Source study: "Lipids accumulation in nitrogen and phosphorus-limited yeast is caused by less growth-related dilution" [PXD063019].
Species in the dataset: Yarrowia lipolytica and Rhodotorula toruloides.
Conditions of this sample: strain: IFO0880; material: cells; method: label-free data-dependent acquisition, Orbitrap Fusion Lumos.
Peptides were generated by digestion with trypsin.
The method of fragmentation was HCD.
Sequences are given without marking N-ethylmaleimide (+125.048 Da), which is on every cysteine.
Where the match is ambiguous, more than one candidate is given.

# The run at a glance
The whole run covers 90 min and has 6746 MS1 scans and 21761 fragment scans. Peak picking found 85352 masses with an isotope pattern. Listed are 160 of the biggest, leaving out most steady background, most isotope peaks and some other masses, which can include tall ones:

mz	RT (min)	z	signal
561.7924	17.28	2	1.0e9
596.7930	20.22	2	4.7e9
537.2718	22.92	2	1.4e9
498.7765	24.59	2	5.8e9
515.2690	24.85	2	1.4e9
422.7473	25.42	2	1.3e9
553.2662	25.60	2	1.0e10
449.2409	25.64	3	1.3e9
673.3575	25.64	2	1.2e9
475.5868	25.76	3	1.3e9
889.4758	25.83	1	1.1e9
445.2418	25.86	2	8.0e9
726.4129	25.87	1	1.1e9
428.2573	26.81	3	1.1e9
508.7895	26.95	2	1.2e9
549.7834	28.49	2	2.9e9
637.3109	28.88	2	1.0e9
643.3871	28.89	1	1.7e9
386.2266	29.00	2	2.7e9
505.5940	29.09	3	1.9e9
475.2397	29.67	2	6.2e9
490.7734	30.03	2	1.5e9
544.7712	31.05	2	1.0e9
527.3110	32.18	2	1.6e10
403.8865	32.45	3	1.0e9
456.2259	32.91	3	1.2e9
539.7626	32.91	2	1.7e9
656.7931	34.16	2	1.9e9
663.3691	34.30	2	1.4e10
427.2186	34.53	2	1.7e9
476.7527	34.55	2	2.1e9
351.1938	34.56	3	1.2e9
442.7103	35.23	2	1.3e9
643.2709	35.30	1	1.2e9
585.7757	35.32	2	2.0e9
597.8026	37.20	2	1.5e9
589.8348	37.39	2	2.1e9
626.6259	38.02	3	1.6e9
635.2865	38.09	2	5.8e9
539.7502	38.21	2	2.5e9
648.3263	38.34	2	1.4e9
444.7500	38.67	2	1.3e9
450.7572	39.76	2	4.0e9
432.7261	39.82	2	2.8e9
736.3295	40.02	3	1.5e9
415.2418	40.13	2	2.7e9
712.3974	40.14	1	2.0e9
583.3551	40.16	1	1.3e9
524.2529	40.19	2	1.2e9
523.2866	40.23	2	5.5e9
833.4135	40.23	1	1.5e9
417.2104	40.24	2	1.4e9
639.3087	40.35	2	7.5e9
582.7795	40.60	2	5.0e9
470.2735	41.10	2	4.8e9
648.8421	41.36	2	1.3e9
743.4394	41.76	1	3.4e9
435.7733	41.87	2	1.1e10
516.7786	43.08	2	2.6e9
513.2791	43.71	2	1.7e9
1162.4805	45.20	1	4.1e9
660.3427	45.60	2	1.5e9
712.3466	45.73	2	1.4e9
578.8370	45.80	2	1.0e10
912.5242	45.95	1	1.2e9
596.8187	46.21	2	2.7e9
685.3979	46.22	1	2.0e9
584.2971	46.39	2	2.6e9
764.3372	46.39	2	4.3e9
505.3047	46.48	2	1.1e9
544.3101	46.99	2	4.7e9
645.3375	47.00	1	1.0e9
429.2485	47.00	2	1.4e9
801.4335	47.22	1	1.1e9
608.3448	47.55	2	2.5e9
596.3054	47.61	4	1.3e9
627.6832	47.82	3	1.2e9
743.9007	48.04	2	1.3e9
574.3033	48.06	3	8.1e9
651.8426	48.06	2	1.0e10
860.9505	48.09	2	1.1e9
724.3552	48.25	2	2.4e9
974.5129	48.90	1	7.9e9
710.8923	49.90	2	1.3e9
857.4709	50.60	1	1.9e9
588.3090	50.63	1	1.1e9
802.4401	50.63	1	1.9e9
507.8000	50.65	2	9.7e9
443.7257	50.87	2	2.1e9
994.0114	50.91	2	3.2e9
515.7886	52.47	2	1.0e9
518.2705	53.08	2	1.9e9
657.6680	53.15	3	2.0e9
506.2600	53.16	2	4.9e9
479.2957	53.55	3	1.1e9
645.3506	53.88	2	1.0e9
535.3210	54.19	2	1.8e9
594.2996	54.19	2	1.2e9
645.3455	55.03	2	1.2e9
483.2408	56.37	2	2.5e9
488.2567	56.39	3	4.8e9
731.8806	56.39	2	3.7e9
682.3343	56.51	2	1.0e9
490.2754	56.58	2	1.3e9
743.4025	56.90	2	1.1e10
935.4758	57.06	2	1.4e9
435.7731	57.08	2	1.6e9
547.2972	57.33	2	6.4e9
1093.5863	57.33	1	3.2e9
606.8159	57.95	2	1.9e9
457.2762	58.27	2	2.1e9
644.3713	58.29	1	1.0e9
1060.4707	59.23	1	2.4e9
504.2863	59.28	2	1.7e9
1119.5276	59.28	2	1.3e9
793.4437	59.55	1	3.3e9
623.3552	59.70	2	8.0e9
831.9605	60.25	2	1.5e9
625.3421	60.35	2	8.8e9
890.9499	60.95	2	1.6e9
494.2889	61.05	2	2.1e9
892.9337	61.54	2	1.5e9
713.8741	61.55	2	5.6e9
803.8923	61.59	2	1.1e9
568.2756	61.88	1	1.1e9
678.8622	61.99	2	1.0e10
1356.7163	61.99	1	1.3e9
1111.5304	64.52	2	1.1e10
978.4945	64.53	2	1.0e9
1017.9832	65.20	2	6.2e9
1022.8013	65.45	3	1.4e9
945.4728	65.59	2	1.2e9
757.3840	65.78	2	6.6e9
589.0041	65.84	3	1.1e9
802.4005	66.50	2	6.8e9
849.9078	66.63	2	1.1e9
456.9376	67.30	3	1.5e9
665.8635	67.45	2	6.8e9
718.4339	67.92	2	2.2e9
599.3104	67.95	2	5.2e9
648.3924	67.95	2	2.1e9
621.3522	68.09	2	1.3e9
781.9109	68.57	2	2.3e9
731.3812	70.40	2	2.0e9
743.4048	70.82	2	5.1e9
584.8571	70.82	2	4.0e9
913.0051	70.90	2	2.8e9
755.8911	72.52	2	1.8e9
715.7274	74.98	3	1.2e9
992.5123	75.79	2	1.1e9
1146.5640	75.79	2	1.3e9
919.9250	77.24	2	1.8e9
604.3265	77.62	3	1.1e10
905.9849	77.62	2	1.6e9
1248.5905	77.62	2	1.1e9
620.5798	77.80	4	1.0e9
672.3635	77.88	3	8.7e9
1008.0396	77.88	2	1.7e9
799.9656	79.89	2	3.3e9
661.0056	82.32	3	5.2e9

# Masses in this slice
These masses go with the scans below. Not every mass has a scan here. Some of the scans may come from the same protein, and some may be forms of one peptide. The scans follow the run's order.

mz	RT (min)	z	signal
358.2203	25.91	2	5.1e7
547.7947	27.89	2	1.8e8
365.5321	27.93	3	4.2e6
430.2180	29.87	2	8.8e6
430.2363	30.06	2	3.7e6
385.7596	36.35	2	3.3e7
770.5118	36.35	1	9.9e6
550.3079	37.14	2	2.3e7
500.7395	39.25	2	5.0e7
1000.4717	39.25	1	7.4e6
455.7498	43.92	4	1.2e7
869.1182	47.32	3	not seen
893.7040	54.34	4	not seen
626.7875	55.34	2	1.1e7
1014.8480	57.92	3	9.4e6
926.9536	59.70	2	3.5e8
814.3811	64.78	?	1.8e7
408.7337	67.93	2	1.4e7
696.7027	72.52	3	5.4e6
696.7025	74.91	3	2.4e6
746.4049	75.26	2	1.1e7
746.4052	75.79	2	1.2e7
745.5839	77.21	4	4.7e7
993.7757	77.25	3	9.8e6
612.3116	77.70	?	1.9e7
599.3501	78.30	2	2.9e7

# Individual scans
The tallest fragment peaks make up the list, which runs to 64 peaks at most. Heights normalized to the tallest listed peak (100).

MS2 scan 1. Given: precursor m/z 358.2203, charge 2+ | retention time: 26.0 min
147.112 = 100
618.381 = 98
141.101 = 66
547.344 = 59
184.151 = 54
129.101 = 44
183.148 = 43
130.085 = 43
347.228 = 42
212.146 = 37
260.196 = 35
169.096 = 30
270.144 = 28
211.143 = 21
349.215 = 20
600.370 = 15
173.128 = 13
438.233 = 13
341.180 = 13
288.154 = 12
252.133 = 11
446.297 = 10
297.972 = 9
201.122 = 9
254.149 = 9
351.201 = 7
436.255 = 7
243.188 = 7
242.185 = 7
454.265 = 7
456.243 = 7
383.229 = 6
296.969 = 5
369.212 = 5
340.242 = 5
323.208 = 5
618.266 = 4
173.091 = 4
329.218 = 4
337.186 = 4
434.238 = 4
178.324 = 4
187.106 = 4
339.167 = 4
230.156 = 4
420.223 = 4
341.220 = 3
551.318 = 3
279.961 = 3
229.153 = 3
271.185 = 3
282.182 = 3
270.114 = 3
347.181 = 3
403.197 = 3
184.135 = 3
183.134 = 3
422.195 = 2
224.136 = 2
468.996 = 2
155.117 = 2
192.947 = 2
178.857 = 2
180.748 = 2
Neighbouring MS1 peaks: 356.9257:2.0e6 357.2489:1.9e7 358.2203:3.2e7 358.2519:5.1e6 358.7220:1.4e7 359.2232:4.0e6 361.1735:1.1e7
Top candidate: PATVSLK (99%)
Ions assigned: 147.112 [y1], 260.196 [y2], 347.228 [y3], 446.297 [y4], 547.344 [y5], 618.381 [y6], 169.096 [b2], 270.144 [b3], 369.212 [b4], 456.243 [b5], 129.101 [y1-18], 130.085 [y1-17], 242.185 [y2-18], 329.218 [y3-18], 600.370 [y6-18], 252.133 [b3-18], 351.201 [b4-18], 438.233 [b5-18], 551.318 [b6-18], 141.101 [a2], 349.215 [precursor-18^2], 173.091 [int AT], 173.128 [int TV-28], 187.106 [int VS], 201.122 [int TV], 288.154 [int TVS]

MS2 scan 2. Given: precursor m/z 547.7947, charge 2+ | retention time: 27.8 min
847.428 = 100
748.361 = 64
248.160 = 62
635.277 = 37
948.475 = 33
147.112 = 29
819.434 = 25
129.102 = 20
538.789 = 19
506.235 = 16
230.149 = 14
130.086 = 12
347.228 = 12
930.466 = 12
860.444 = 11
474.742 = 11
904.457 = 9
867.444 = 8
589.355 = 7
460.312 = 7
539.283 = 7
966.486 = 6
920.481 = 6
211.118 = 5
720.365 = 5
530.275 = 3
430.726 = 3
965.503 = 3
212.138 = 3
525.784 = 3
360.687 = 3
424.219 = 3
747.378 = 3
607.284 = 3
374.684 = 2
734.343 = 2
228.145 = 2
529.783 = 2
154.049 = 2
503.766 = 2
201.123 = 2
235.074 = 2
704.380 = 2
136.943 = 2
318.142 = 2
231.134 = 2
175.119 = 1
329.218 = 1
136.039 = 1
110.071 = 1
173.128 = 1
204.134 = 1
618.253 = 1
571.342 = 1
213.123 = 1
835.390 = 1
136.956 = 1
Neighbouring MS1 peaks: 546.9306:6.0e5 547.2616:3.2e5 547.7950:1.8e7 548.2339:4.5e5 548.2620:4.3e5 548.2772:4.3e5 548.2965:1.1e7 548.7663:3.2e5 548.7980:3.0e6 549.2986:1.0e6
Top candidate: ARYDEIVTK (99%)
Ions assigned: 147.112 [y1], 248.160 [y2], 347.228 [y3], 460.312 [y4], 589.355 [y5], 704.380 [y6], 867.444 [y7], 228.145 [b2], 506.235 [b4], 635.277 [b5], 318.142 [b5^2], 748.361 [b6], 374.684 [b6^2], 847.428 [b7], 424.219 [b7^2], 948.475 [b8], 474.742 [b8^2], 129.102 [y1-18], 130.086 [y1-17], 230.149 [y2-18], 231.134 [y2-17], 329.218 [y3-18], 571.342 [y5-18], 503.766 [y8-17^2], 211.118 [b2-17], 618.253 [b5-17], 930.466 [b8-18], 607.284 [a5], 720.365 [a6], 819.434 [a7], 920.481 [a8], 538.789 [precursor-18^2], 539.283 [precursor-17^2], 173.128 [int VT-28], 201.123 [int VT]

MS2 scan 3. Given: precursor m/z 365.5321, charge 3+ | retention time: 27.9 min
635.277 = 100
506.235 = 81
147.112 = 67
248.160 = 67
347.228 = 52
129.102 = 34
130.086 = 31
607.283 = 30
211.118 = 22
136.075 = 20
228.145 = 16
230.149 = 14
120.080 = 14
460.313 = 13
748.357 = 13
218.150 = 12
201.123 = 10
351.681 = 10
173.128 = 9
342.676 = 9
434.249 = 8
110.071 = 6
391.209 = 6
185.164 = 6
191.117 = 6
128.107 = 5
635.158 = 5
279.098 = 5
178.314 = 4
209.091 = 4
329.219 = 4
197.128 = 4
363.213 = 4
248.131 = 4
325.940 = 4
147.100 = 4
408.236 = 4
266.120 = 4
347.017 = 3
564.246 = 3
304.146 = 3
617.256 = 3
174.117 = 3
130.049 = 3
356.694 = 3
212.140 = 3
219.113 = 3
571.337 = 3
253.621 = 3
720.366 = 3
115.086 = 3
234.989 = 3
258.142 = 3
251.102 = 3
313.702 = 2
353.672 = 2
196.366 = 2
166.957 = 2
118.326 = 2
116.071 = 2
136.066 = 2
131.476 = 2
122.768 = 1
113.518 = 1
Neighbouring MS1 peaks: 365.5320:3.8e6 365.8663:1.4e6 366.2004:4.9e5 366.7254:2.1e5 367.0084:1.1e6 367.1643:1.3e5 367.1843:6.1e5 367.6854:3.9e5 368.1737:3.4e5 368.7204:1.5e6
Same neutral mass as scan 2, at another charge and at about the same time. Recurring here: that scan's b2, b4, b5, b6, y1, y2, y3 and y4.
Top candidate: ARYDEIVTK (99%)
Ions assigned: 147.112 [y1], 248.160 [y2], 347.228 [y3], 174.117 [y3^2], 460.313 [y4], 228.145 [b2], 391.209 [b3], 506.235 [b4], 253.621 [b4^2], 635.277 [b5], 748.357 [b6], 129.102 [y1-18], 130.086 [y1-17], 230.149 [y2-18], 116.071 [y2-17^2], 329.219 [y3-18], 571.337 [y5-18], 211.118 [b2-17], 363.213 [a3], 607.283 [a5], 720.366 [a6], 173.128 [int VT-28], 201.123 [int VT], 251.102 [int YD-28], 279.098 [int YD], 136.075 [imm Y]

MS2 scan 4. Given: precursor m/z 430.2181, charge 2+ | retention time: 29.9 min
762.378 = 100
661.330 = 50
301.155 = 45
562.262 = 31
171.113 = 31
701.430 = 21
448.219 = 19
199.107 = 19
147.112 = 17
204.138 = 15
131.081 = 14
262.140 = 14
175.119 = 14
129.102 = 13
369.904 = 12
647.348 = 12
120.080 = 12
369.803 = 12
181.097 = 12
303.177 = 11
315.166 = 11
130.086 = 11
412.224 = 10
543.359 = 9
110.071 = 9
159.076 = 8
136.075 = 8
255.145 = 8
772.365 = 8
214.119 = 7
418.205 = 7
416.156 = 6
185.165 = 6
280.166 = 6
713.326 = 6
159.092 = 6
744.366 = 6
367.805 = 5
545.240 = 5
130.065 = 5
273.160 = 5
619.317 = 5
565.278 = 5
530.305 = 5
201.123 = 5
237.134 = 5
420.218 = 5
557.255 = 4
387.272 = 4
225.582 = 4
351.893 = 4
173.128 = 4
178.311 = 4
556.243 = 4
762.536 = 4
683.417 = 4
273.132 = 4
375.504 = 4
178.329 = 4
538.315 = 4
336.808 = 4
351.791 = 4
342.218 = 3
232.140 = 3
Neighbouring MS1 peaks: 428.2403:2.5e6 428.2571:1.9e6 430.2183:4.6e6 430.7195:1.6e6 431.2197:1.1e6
Top candidate: PTVNWDK (99%)
Ions assigned: 147.112 [y1], 262.140 [y2], 448.219 [y3], 562.262 [y4], 661.330 [y5], 762.378 [y6], 199.107 [b2], 713.326 [b6], 129.102 [y1-18], 130.086 [y1-17], 545.240 [y4-17], 744.366 [y6-18], 181.097 [b2-18], 280.166 [b3-18], 171.113 [a2], 173.128 [int TV-28], 201.123 [int TV], 214.119 [int VN], 315.166 [int TVN], 416.156 [int NWD], 159.092 [imm W]

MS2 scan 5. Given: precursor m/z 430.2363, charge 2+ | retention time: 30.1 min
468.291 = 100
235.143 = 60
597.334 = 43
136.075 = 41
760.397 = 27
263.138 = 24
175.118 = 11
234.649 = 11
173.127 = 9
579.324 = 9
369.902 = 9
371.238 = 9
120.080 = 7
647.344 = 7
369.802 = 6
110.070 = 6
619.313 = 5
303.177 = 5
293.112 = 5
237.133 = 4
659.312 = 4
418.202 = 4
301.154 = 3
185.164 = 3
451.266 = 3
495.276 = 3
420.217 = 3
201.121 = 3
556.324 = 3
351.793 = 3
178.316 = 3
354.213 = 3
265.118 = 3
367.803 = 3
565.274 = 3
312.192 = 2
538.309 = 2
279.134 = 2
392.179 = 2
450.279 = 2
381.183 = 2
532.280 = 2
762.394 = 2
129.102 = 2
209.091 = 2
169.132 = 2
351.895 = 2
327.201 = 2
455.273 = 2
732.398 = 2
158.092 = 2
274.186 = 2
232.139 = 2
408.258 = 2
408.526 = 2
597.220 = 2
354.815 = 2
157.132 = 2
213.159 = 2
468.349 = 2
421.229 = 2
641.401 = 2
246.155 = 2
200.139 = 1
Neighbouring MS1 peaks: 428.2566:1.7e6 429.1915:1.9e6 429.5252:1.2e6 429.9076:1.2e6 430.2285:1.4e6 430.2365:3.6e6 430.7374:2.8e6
Top candidate: VYEPPVR (99%)
Ions assigned: 175.118 [y1], 274.186 [y2], 371.238 [y3], 468.291 [y4], 234.649 [y4^2], 597.334 [y5], 760.397 [y6], 263.138 [b2], 392.179 [b3], 158.092 [y1-17], 354.213 [y3-17], 450.279 [y4-18], 451.266 [y4-17], 579.324 [y5-18], 235.143 [a2], 421.229 [precursor-18^2], 265.118 [int YE-28], 293.112 [int YE], 136.075 [imm Y]

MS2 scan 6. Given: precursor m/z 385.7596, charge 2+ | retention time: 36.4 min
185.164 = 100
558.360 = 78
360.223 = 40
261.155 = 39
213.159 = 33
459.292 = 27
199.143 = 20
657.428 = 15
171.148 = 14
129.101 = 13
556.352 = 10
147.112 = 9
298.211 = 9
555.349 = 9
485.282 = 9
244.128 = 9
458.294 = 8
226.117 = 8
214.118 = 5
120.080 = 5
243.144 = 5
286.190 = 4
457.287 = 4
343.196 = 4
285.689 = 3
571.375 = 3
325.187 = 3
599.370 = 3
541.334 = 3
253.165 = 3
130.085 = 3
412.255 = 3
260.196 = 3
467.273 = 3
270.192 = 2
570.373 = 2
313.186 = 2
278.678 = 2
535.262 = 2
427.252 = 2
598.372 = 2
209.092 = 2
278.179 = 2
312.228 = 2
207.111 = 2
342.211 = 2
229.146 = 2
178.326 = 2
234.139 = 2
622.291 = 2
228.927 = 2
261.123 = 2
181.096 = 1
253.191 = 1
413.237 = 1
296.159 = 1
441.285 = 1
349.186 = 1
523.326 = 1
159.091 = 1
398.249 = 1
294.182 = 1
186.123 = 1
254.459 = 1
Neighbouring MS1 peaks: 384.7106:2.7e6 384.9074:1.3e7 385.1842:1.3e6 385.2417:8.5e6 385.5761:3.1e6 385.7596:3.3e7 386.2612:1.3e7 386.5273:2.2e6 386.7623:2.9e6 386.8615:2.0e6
Top candidate: LVVVVNK (95%)
Ions assigned: 147.112 [y1], 261.155 [y2], 360.223 [y3], 459.292 [y4], 558.360 [y5], 657.428 [y6], 213.159 [b2], 312.228 [b3], 129.101 [y1-18], 130.085 [y1-17], 243.144 [y2-18], 244.128 [y2-17], 342.211 [y3-18], 343.196 [y3-17], 541.334 [y5-17], 185.164 [a2], 171.148 [int VV-28], 186.123 [int VN-28], 199.143 [int VV], 214.118 [int VN], 298.211 [int VVV], 313.186 [int VVN], 412.255 [int VVVN]
Probable co-eluting peptide: LRQSLPPTLK/3 at m/z 384.91, with 260.196 [y2], 270.192 [b2], 398.249 [b3], 458.294 [y4], 485.282 [b4], 555.349 [y5]

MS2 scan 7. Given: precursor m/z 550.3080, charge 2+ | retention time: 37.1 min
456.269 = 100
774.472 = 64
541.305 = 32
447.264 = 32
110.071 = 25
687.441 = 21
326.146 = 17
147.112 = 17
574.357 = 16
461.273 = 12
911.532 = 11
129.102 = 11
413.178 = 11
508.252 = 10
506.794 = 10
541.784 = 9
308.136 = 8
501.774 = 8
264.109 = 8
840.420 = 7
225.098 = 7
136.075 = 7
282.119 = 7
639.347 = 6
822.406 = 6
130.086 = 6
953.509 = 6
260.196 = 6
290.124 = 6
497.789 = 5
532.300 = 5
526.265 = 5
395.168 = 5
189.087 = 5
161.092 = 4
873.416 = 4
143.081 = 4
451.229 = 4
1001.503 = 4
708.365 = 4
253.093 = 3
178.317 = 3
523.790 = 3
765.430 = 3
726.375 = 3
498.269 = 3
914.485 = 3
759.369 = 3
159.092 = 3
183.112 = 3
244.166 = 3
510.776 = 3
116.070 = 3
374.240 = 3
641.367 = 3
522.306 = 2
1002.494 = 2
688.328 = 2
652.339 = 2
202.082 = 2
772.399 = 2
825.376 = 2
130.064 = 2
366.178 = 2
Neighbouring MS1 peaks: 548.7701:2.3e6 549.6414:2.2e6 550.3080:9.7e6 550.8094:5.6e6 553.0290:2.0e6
Top candidate: STHSILSNLK (99%)
Ions assigned: 147.112 [y1], 260.196 [y2], 374.240 [y3], 461.273 [y4], 574.357 [y5], 687.441 [y6], 774.472 [y7], 911.532 [y8], 456.269 [y8^2], 506.794 [y9^2], 189.087 [b2], 326.146 [b3], 413.178 [b4], 526.265 [b5], 639.347 [b6], 726.375 [b7], 840.420 [b8], 953.509 [b9], 129.102 [y1-18], 130.086 [y1-17], 447.264 [y8-18^2], 497.789 [y9-18^2], 308.136 [b3-18], 395.168 [b4-18], 508.252 [b5-18], 708.365 [b7-18], 822.406 [b8-18], 161.092 [a2], 498.269 [a5], 541.305 [precursor-18^2], 202.082 [int SN], 225.098 [int HS], 110.071 [imm H]

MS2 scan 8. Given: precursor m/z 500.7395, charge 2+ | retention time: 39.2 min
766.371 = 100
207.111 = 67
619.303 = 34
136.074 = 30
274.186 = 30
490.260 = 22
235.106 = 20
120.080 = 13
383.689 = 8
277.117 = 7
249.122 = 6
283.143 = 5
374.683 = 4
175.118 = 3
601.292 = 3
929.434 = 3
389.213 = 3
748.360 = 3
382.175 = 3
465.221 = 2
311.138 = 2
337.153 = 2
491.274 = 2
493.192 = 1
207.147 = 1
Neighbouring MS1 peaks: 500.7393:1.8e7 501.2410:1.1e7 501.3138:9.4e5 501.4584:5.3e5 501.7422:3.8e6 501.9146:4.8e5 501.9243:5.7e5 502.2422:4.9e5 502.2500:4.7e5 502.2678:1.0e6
Top candidate: AYFETDVR (99%)
Ions assigned: 175.118 [y1], 274.186 [y2], 389.213 [y3], 490.260 [y4], 619.303 [y5], 766.371 [y6], 383.689 [y6^2], 929.434 [y7], 465.221 [y7^2], 235.106 [b2], 382.175 [b3], 601.292 [y5-18], 748.360 [y6-18], 374.683 [y6-18^2], 207.111 [a2], 249.122 [int FE-28], 277.117 [int FE], 283.143 [int YF-28], 311.138 [int YF], 493.192 [int FETD], 120.080 [imm F], 136.074 [imm Y]

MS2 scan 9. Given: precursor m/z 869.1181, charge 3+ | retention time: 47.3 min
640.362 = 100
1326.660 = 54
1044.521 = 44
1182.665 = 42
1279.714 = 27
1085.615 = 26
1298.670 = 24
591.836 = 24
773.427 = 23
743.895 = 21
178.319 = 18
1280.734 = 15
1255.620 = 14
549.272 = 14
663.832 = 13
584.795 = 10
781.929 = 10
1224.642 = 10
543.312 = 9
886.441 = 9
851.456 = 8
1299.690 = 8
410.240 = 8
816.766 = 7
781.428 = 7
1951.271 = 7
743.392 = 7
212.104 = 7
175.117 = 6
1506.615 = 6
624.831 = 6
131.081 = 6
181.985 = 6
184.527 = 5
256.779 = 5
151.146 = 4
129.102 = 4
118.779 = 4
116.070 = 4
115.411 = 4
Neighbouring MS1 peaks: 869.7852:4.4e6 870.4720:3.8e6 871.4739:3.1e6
Top candidate: SAPFVRPSSDPNAPPPSKPPTMSLK (90%)
Ions assigned: 773.427 [y7], 1085.615 [y10], 543.312 [y10^2], 1182.665 [y11], 591.836 [y11^2], 1279.714 [y12], 640.362 [y12^2], 781.428 [y15^2], 1044.521 [b10], 1255.620 [b12], 1326.660 [b13], 663.832 [b13^2], 131.081 [a2], 212.104 [int PN], 410.240 [int PPSK], 781.929 [y15^2 isotope]

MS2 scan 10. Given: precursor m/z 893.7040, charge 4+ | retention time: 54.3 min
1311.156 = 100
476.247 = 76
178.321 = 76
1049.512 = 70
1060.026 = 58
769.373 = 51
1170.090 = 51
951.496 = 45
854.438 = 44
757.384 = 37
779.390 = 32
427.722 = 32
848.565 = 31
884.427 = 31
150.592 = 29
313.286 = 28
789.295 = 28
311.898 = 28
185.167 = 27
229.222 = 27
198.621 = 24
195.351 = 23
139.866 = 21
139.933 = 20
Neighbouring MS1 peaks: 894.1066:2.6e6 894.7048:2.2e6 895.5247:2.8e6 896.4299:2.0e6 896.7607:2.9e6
Top candidate: VYEPPVRQPAASSAPFVRPSSDPNAPPPSKPPTM (60%)
Ions assigned: 757.384 [y7], 854.438 [y8], 427.722 [y8^2], 951.496 [y9], 476.247 [y9^2], 1060.026 [y20^2], 1170.090 [b22^2], 1311.156 [b25^2]

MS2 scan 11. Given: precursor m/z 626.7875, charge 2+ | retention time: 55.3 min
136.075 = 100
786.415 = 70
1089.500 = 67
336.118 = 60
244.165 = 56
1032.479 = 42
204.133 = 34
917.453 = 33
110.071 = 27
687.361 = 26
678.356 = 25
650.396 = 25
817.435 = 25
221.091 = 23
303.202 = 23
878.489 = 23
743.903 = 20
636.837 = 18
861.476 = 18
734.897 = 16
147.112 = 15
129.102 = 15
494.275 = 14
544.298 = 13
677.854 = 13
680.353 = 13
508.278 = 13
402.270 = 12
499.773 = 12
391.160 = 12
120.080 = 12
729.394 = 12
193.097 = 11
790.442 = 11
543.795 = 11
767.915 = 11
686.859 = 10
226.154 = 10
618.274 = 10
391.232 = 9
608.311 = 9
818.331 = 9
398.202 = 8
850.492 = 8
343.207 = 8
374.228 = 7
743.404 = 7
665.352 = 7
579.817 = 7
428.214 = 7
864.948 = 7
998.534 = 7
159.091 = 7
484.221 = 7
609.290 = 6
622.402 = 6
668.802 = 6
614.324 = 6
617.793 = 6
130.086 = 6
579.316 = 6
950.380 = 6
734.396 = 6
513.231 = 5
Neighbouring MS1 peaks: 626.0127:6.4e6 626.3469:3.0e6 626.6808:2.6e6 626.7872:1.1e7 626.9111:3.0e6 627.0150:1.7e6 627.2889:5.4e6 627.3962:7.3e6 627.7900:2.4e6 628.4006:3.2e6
Top candidate: YGDMGCVVVGK (99%)
Ions assigned: 147.112 [y1], 204.133 [y2], 303.202 [y3], 402.270 [y4], 729.394 [y6], 786.415 [y7], 917.453 [y8], 1032.479 [y9], 1089.500 [y10], 221.091 [b2], 336.118 [b3], 950.380 [b8], 129.102 [y1-18], 130.086 [y1-17], 193.097 [a2], 618.274 [precursor-17^2], 484.221 [int GCVV], 136.075 [imm Y]

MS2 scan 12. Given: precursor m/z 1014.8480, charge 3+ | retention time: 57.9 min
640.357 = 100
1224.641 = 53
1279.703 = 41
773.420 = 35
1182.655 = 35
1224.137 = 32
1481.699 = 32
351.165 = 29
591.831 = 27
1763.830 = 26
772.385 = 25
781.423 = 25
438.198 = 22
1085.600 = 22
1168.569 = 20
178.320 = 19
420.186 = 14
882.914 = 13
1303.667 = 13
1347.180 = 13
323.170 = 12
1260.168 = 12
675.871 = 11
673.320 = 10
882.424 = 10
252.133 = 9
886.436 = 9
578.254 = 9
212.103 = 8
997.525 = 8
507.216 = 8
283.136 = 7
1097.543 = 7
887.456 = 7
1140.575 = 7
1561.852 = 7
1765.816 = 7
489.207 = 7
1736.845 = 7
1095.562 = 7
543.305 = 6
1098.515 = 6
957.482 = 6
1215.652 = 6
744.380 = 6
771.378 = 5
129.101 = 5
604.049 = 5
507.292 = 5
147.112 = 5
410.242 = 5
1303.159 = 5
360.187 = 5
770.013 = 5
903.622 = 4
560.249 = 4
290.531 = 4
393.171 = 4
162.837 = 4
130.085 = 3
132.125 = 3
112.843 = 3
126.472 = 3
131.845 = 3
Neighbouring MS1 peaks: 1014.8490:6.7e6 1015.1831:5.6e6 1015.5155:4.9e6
Against scan 9, this peptide measures about 437.19 Da heavier. The peaks in common include scan 9's y7, y10, y10^2, y11, y11^2, y12, y12^2 and y15^2. Shifted by that mass, divided by the ion's charge: scan 9's b10 to 1481.699 (b15 here), b13 to 1763.830 (b18 here), b13^2 to 882.424 (b18^2 here).
Top candidate: [Gln->pyro-Glu]-QPAASSAPFVRPSSDPNAPPPSKPPTMSLK (90%)
Ions assigned: 147.112 [y1], 773.420 [y7], 1085.600 [y10], 543.305 [y10^2], 1182.655 [y11], 591.831 [y11^2], 1279.703 [y12], 640.357 [y12^2], 675.871 [y13^2], 1561.852 [y15], 781.423 [y15^2], 1224.137 [y23^2], 351.165 [b4], 438.198 [b5], 1095.562 [b11], 1481.699 [b15], 1763.830 [b18], 882.424 [b18^2], 129.101 [y1-18], 130.085 [y1-17], 420.186 [b5-18], 507.216 [b6-18], 578.254 [b7-18], 252.133 [a3], 323.170 [a4], 212.103 [int PN], 410.242 [int PPSK], 507.292 [int PPPSK], 1224.641 [y23^2 isotope]

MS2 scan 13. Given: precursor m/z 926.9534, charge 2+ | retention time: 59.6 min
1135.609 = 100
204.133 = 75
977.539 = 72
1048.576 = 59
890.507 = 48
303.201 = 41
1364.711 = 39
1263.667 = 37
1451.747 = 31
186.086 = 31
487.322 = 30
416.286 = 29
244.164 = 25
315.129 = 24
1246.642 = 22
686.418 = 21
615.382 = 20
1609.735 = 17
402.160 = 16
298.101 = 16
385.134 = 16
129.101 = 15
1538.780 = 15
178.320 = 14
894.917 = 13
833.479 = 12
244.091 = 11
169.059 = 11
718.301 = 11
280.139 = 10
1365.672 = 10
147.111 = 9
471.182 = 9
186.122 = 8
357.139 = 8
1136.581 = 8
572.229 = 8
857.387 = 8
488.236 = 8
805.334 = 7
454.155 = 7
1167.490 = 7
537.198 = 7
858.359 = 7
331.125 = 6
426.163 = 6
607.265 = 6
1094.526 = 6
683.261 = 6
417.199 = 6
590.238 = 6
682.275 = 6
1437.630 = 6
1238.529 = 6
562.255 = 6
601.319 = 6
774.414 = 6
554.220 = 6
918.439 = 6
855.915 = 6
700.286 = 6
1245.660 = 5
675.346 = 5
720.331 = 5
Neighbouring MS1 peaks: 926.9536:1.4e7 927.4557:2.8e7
Top candidate: ANESSTQSASGFAQALVGK (99%)
Ions assigned: 147.111 [y1], 204.133 [y2], 303.201 [y3], 416.286 [y4], 487.322 [y5], 615.382 [y6], 686.418 [y7], 833.479 [y8], 890.507 [y9], 977.539 [y10], 1048.576 [y11], 1135.609 [y12], 1263.667 [y13], 1364.711 [y14], 1451.747 [y15], 1538.780 [y16], 186.086 [b2], 315.129 [b3], 402.160 [b4], 590.238 [b6], 718.301 [b7], 805.334 [b8], 1167.490 [b12], 1238.529 [b13], 1437.630 [b15], 129.101 [y1-18], 186.122 [y2-18], 1245.660 [y13-18], 1246.642 [y13-17], 169.059 [b2-17], 298.101 [b3-17], 385.134 [b4-17], 471.182 [b5-18], 572.229 [b6-18], 700.286 [b7-18], 858.359 [b9-18], 918.439 [precursor-17^2], 244.091 [int NE], 331.125 [int NES]
Probable co-eluting peptide: AAHHAISAPFDEVFDPK/2 at m/z 926.45, with 244.164 [y2], 280.139 [b3], 417.199 [b4], 488.236 [b5], 601.319 [b6]

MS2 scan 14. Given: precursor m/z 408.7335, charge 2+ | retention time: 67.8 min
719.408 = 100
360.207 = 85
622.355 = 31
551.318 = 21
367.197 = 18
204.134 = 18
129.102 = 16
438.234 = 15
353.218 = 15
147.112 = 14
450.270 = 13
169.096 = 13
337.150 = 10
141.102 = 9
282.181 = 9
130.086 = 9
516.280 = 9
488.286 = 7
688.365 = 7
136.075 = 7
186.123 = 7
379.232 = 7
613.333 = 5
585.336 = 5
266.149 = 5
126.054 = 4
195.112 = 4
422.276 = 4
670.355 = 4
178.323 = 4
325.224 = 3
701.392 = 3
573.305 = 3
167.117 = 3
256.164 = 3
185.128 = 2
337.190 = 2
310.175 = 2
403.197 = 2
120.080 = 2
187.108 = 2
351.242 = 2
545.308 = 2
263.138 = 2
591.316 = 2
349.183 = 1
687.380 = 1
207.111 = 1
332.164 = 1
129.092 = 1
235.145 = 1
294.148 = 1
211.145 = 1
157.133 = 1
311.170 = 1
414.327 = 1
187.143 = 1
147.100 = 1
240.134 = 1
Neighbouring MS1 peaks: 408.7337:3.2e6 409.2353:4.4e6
Top candidate: PPALAYGK (99%)
Ions assigned: 147.112 [y1], 204.134 [y2], 367.197 [y3], 438.234 [y4], 551.318 [y5], 622.355 [y6], 719.408 [y7], 360.207 [y7^2], 195.112 [b2], 266.149 [b3], 379.232 [b4], 450.270 [b5], 613.333 [b6], 670.355 [b7], 129.102 [y1-18], 130.086 [y1-17], 186.123 [y2-18], 187.108 [y2-17], 167.117 [a2], 422.276 [a5], 585.336 [a6], 141.102 [int PA-28], 157.133 [int AL-28], 169.096 [int PA], 185.128 [int AL], 256.164 [int ALA], 282.181 [int PAL], 353.218 [int PALA], 516.280 [int PALAY], 573.305 [int PALAYG], 136.075 [imm Y]

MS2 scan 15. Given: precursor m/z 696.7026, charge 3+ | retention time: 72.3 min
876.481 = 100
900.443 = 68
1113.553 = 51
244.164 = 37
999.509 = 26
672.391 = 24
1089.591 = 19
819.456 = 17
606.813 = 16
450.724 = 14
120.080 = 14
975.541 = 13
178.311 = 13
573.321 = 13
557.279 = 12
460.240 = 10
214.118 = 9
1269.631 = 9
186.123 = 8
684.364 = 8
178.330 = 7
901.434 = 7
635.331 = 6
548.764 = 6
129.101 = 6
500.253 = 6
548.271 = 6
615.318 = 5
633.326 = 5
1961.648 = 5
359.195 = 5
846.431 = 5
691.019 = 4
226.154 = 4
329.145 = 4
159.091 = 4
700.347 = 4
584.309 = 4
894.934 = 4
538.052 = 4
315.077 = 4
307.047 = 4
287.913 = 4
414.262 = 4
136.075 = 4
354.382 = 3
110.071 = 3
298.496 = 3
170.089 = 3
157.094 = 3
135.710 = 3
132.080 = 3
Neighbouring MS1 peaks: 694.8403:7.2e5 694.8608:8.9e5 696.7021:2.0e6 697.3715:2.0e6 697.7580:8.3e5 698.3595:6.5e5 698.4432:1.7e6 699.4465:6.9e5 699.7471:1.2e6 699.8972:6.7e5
Top candidate: LRGIEDTDVNVGFVLTDPK (99%)
Ions assigned: 244.164 [y2], 359.195 [y3], 460.240 [y4], 573.321 [y5], 672.391 [y6], 819.456 [y7], 876.481 [y8], 975.541 [y9], 1089.591 [y10], 684.364 [b6], 900.443 [b8], 450.724 [b8^2], 999.509 [b9], 500.253 [b9^2], 1113.553 [b10], 557.279 [b10^2], 606.813 [b11^2], 1269.631 [b12], 635.331 [b12^2], 129.101 [y1-18], 226.154 [y2-18], 901.434 [y17-17^2], 548.271 [b10-18^2], 548.764 [b10-17^2], 700.347 [b13-17^2], 691.019 [precursor-17^3], 186.123 [int VN-28], 214.118 [int VN], 329.145 [int DVN], 120.080 [imm F]

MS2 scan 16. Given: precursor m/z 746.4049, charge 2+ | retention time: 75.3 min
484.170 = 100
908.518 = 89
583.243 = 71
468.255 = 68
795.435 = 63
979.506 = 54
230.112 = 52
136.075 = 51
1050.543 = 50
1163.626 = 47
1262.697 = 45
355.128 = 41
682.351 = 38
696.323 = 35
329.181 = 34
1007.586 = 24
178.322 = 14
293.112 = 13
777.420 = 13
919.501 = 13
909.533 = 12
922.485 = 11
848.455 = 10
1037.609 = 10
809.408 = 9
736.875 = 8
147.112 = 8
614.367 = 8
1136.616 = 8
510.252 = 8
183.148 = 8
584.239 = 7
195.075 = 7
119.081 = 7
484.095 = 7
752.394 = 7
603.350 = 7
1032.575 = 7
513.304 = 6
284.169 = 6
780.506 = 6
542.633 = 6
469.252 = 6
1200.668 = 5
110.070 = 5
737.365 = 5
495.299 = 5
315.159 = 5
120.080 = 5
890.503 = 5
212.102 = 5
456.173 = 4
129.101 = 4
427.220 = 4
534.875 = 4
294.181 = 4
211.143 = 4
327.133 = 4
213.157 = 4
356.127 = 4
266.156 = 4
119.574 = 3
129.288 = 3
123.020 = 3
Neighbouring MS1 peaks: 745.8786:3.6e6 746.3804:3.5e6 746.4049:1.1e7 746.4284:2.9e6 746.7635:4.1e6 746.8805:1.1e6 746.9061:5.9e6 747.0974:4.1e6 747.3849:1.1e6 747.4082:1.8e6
Top candidate: TQVLAGGLEITDFK (99%)
Ions assigned: 147.112 [y1], 294.181 [y2], 510.252 [y4], 922.485 [y8], 979.506 [y9], 1050.543 [y10], 1163.626 [y11], 1262.697 [y12], 230.112 [b2], 329.181 [b3], 513.304 [b5], 129.101 [y1-18], 212.102 [b2-18], 120.080 [imm F]

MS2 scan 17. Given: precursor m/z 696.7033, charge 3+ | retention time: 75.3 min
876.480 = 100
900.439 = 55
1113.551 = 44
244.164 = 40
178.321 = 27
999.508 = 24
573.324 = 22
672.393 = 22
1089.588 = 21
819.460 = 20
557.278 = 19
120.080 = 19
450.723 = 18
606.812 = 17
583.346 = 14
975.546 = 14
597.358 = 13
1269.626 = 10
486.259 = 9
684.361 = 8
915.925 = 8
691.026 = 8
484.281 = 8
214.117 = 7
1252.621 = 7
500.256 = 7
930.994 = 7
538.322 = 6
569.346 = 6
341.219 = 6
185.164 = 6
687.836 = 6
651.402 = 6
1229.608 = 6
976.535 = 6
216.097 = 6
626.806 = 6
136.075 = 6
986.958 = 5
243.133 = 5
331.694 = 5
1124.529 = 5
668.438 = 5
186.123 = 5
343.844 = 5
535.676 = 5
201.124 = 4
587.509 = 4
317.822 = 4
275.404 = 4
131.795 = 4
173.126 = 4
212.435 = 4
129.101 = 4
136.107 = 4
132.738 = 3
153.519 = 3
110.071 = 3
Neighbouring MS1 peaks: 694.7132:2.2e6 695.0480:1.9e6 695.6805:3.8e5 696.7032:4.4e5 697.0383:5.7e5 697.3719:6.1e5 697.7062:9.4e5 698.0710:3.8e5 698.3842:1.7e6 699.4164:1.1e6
Same precursor as scan 15, but 3 min later. Shared peaks include that scan's b12, y2, y5, y6, y7, y8, y9 and y10.
Top candidate: LRGIEDTDVNVGFVLTDPK (99%)
Ions assigned: 244.164 [y2], 573.324 [y5], 672.393 [y6], 819.460 [y7], 876.480 [y8], 975.546 [y9], 1089.588 [y10], 569.346 [b5], 684.361 [b6], 900.439 [b8], 450.723 [b8^2], 999.508 [b9], 500.256 [b9^2], 1113.551 [b10], 557.278 [b10^2], 606.812 [b11^2], 1269.626 [b12], 129.101 [y1-18], 1252.621 [b12-17], 626.806 [b12-17^2], 691.026 [precursor-17^3], 186.123 [int VN-28], 214.117 [int VN], 243.133 [int IE], 120.080 [imm F]

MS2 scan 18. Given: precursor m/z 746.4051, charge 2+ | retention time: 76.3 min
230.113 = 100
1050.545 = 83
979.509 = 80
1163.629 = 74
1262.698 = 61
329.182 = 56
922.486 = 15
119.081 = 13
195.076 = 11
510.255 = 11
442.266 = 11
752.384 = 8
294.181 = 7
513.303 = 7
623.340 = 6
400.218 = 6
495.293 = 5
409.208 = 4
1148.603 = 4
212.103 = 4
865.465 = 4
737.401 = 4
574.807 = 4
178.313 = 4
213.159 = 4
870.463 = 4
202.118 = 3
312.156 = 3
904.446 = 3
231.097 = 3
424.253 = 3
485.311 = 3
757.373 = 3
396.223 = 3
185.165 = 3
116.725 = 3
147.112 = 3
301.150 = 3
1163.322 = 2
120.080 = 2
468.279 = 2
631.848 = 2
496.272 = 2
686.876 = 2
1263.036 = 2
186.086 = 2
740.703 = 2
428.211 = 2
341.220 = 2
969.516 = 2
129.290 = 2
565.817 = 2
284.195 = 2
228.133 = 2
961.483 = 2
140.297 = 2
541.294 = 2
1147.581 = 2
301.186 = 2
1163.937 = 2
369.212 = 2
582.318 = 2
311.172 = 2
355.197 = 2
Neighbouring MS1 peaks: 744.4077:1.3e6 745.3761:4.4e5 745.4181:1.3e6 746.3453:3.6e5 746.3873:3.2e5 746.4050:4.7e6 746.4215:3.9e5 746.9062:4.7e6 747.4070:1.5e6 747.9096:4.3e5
The same precursor as scan 16. Shared peaks include that scan's y1, y2, y4, y8, y9, y10, y11 and y12.
Top candidate: TQVLAGGLEITDFK (99%)
Ions assigned: 147.112 [y1], 294.181 [y2], 409.208 [y3], 510.255 [y4], 623.340 [y5], 752.384 [y6], 865.465 [y7], 922.486 [y8], 979.509 [y9], 1050.545 [y10], 1163.629 [y11], 582.318 [y11^2], 1262.698 [y12], 631.848 [y12^2], 230.113 [b2], 329.182 [b3], 442.266 [b4], 513.303 [b5], 686.876 [y13-18^2], 212.103 [b2-18], 311.172 [b3-18], 312.156 [b3-17], 424.253 [b4-18], 495.293 [b5-18], 496.272 [b5-17], 202.118 [a2], 301.186 [a3], 485.311 [a5], 737.401 [precursor-18^2], 185.165 [int VL-28], 186.086 [int AGG], 213.159 [int VL], 228.133 [int QV], 284.195 [int VLA], 341.220 [int QVL], 120.080 [imm F]

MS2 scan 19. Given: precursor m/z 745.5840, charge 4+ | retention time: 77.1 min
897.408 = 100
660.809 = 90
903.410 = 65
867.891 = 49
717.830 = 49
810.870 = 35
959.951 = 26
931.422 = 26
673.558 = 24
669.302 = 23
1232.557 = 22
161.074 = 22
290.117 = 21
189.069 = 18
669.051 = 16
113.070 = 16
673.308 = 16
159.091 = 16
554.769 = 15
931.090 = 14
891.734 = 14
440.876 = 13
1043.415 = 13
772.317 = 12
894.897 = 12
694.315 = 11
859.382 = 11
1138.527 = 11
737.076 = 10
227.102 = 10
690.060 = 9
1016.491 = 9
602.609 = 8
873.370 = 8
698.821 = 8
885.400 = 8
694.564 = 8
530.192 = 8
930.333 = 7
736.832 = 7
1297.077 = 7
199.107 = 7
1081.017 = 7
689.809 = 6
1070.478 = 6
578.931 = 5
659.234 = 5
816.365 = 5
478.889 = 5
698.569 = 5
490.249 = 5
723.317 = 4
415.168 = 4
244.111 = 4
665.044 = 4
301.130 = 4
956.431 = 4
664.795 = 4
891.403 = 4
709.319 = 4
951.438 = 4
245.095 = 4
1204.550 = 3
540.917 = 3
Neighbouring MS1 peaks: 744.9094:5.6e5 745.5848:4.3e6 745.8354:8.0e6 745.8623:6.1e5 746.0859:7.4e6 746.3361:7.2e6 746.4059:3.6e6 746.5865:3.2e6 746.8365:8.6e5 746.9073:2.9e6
Top candidate: GMTPEGMDELLANWNPDEHEGMPRPR (99%)
Ions assigned: 490.249 [y8^2], 554.769 [y9^2], 660.809 [y11^2], 440.876 [y11^3], 717.830 [y12^2], 478.889 [y12^3], 810.870 [y13^2], 540.917 [y13^3], 867.891 [y14^2], 578.931 [y14^3], 903.410 [y15^2], 602.609 [y15^3], 959.951 [y16^2], 1016.491 [y17^2], 1081.017 [y18^2], 1138.527 [y19^2], 1232.557 [y21^2], 1297.077 [y22^2], 897.408 [y23^3], 673.308 [y23^4], 931.090 [y24^3], 698.569 [y24^4], 189.069 [b2], 290.117 [b3], 709.319 [y12-17^2], 859.382 [y14-17^2], 894.897 [y15-17^2], 951.438 [y16-17^2], 930.333 [b9-18], 1043.415 [b10-18], 161.074 [a2], 199.107 [int TP], 227.102 [int PE], 301.130 [int NW], 530.192 [int PEGMD], 659.234 [int PEGMDE], 159.091 [imm W], 673.558 [y23^4 isotope], 698.821 [y24^4 isotope], 931.422 [y24^3 isotope]

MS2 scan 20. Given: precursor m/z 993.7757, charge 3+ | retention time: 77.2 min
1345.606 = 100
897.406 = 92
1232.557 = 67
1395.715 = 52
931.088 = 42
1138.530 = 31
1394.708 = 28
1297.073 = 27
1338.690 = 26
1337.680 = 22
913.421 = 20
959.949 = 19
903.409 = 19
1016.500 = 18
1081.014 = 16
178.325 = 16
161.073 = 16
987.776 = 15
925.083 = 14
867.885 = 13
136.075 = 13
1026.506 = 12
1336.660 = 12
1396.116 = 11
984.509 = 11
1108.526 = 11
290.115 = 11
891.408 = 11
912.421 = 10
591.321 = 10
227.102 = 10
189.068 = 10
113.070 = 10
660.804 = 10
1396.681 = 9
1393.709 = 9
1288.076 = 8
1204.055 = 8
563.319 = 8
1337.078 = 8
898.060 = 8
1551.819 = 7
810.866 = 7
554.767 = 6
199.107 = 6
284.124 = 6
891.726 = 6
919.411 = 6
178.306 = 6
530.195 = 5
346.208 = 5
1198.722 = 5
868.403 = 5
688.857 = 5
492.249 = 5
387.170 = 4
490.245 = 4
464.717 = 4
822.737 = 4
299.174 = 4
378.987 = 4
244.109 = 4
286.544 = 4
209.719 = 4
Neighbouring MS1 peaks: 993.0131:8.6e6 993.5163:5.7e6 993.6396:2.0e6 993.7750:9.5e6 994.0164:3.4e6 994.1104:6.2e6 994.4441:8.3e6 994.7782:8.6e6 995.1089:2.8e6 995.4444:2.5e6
Same neutral mass as scan 19, in a different charge state and at about the same time. The peaks in common include scan 19's y16^2, y17^2, y18^2, y19^2, y21^2, y22^2, y23^3 and y24^3.
Top candidate: GMTPEGMDELLANWNPDEHEGMPRPR (99%)
Ions assigned: 490.245 [y8^2], 1108.526 [y9], 554.767 [y9^2], 660.804 [y11^2], 810.866 [y13^2], 867.885 [y14^2], 903.409 [y15^2], 959.949 [y16^2], 1016.500 [y17^2], 1081.014 [y18^2], 1138.530 [y19^2], 1204.055 [y20^2], 1232.557 [y21^2], 1297.073 [y22^2], 1345.606 [y23^2], 897.406 [y23^3], 1396.116 [y24^2], 931.088 [y24^3], 189.068 [b2], 290.115 [b3], 387.170 [b4], 1288.076 [y22-18^2], 1337.078 [y23-17^2], 161.073 [a2], 987.776 [precursor-18^3], 199.107 [int TP], 227.102 [int PE], 284.124 [int PEG]

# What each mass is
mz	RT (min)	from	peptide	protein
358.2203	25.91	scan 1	PATVSLK	Eukaryotic peptide chain release factor GTP-binding subunit (A0A2T0A2M1)
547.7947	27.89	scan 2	ARYDEIVTK	Eukaryotic peptide chain release factor GTP-binding subunit (A0A2T0A2M1)
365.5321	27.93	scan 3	ARYDEIVTK	Eukaryotic peptide chain release factor GTP-binding subunit (A0A2T0A2M1)
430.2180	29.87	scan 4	PTVNWDK	Eukaryotic peptide chain release factor GTP-binding subunit (A0A2T0A2M1)
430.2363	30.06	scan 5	VYEPPVR	Eukaryotic peptide chain release factor GTP-binding subunit (A0A2T0A2M1)
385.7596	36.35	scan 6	LVVVVNK	Eukaryotic peptide chain release factor GTP-binding subunit (A0A2T0A2M1)
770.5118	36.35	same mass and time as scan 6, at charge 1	LVVVVNK	Eukaryotic peptide chain release factor GTP-binding subunit (A0A2T0A2M1)
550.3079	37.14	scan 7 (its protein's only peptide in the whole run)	STHSILSNLK	BY PROTMAP: gi|342319019|gb|EGU10971.1| Proteophosphoglycan ppg4 [Rhodotorula glutinis ATCC 204091] (A0A0K3CNX1) (rests on one peptide)
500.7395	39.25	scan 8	AYFETDVR	Eukaryotic peptide chain release factor GTP-binding subunit (A0A2T0A2M1)
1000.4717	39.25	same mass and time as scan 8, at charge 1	AYFETDVR	Eukaryotic peptide chain release factor GTP-binding subunit (A0A2T0A2M1)
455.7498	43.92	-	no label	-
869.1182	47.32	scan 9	SAPFVRPSSDPNAPPPSKPPTMSLK	Eukaryotic peptide chain release factor GTP-binding subunit (A0A2T0A2M1)
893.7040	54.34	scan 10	VYEPPVRQPAASSAPFVRPSSDPNAPPPSKPPTM (uncertain)	Eukaryotic peptide chain release factor GTP-binding subunit (A0A2T0A2M1), if the peptide is right
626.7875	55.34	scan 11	YGDMGCVVVGK	Eukaryotic peptide chain release factor GTP-binding subunit (A0A2T0A2M1)
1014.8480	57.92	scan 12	[Gln->pyro-Glu]-QPAASSAPFVRPSSDPNAPPPSKPPTMSLK	Eukaryotic peptide chain release factor GTP-binding subunit (A0A2T0A2M1)
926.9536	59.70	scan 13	ANESSTQSASGFAQALVGK	Pyridoxal phosphate-dependent transferase (A0A0K3CFD0)
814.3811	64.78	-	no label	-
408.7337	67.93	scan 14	PPALAYGK	FK506-binding protein (A0A0K3C9D8)
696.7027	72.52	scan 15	LRGIEDTDVNVGFVLTDPK	Eukaryotic peptide chain release factor GTP-binding subunit (A0A2T0A2M1)
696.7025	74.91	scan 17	LRGIEDTDVNVGFVLTDPK	Eukaryotic peptide chain release factor GTP-binding subunit (A0A2T0A2M1)
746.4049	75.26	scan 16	TQVLAGGLEITDFK	FK506-binding protein (A0A0K3C9D8)
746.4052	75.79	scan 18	TQVLAGGLEITDFK	FK506-binding protein (A0A0K3C9D8)
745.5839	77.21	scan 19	GMTPEGMDELLANWNPDEHEGMPRPR	Pyridoxal phosphate-dependent transferase (A0A0K3CFD0)
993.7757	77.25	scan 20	GMTPEGMDELLANWNPDEHEGMPRPR	Pyridoxal phosphate-dependent transferase (A0A0K3CFD0)
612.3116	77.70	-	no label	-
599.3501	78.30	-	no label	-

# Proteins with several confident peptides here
- Scans 1, 2, 3, 4, 5, 6, 8, 9, 11, 12, 15 and 17: 10 peptides of Eukaryotic peptide chain release factor GTP-binding subunit (AAT19DRAFT_9598, A0A2T0A2M1). These scans cover residues 113-149, 166-172, 353-360, 423-429, 433-448, 520-530 and 577-595 of its 724 residues. Scan 10 may belong here too.
- Scans 13, 19 and 20: 2 peptides of Pyridoxal phosphate-dependent transferase (FGENESH: predicted gene_8.130, A0A0K3CFD0). These scans cover residues 246-271 and 390-408 of its 602 residues.
- Scans 14, 16 and 18: 2 peptides of FK506-binding protein (FGENESH: predicted gene_3.656, A0A0K3C9D8). These scans cover residues 286-299 and 366-373 of its 395 residues.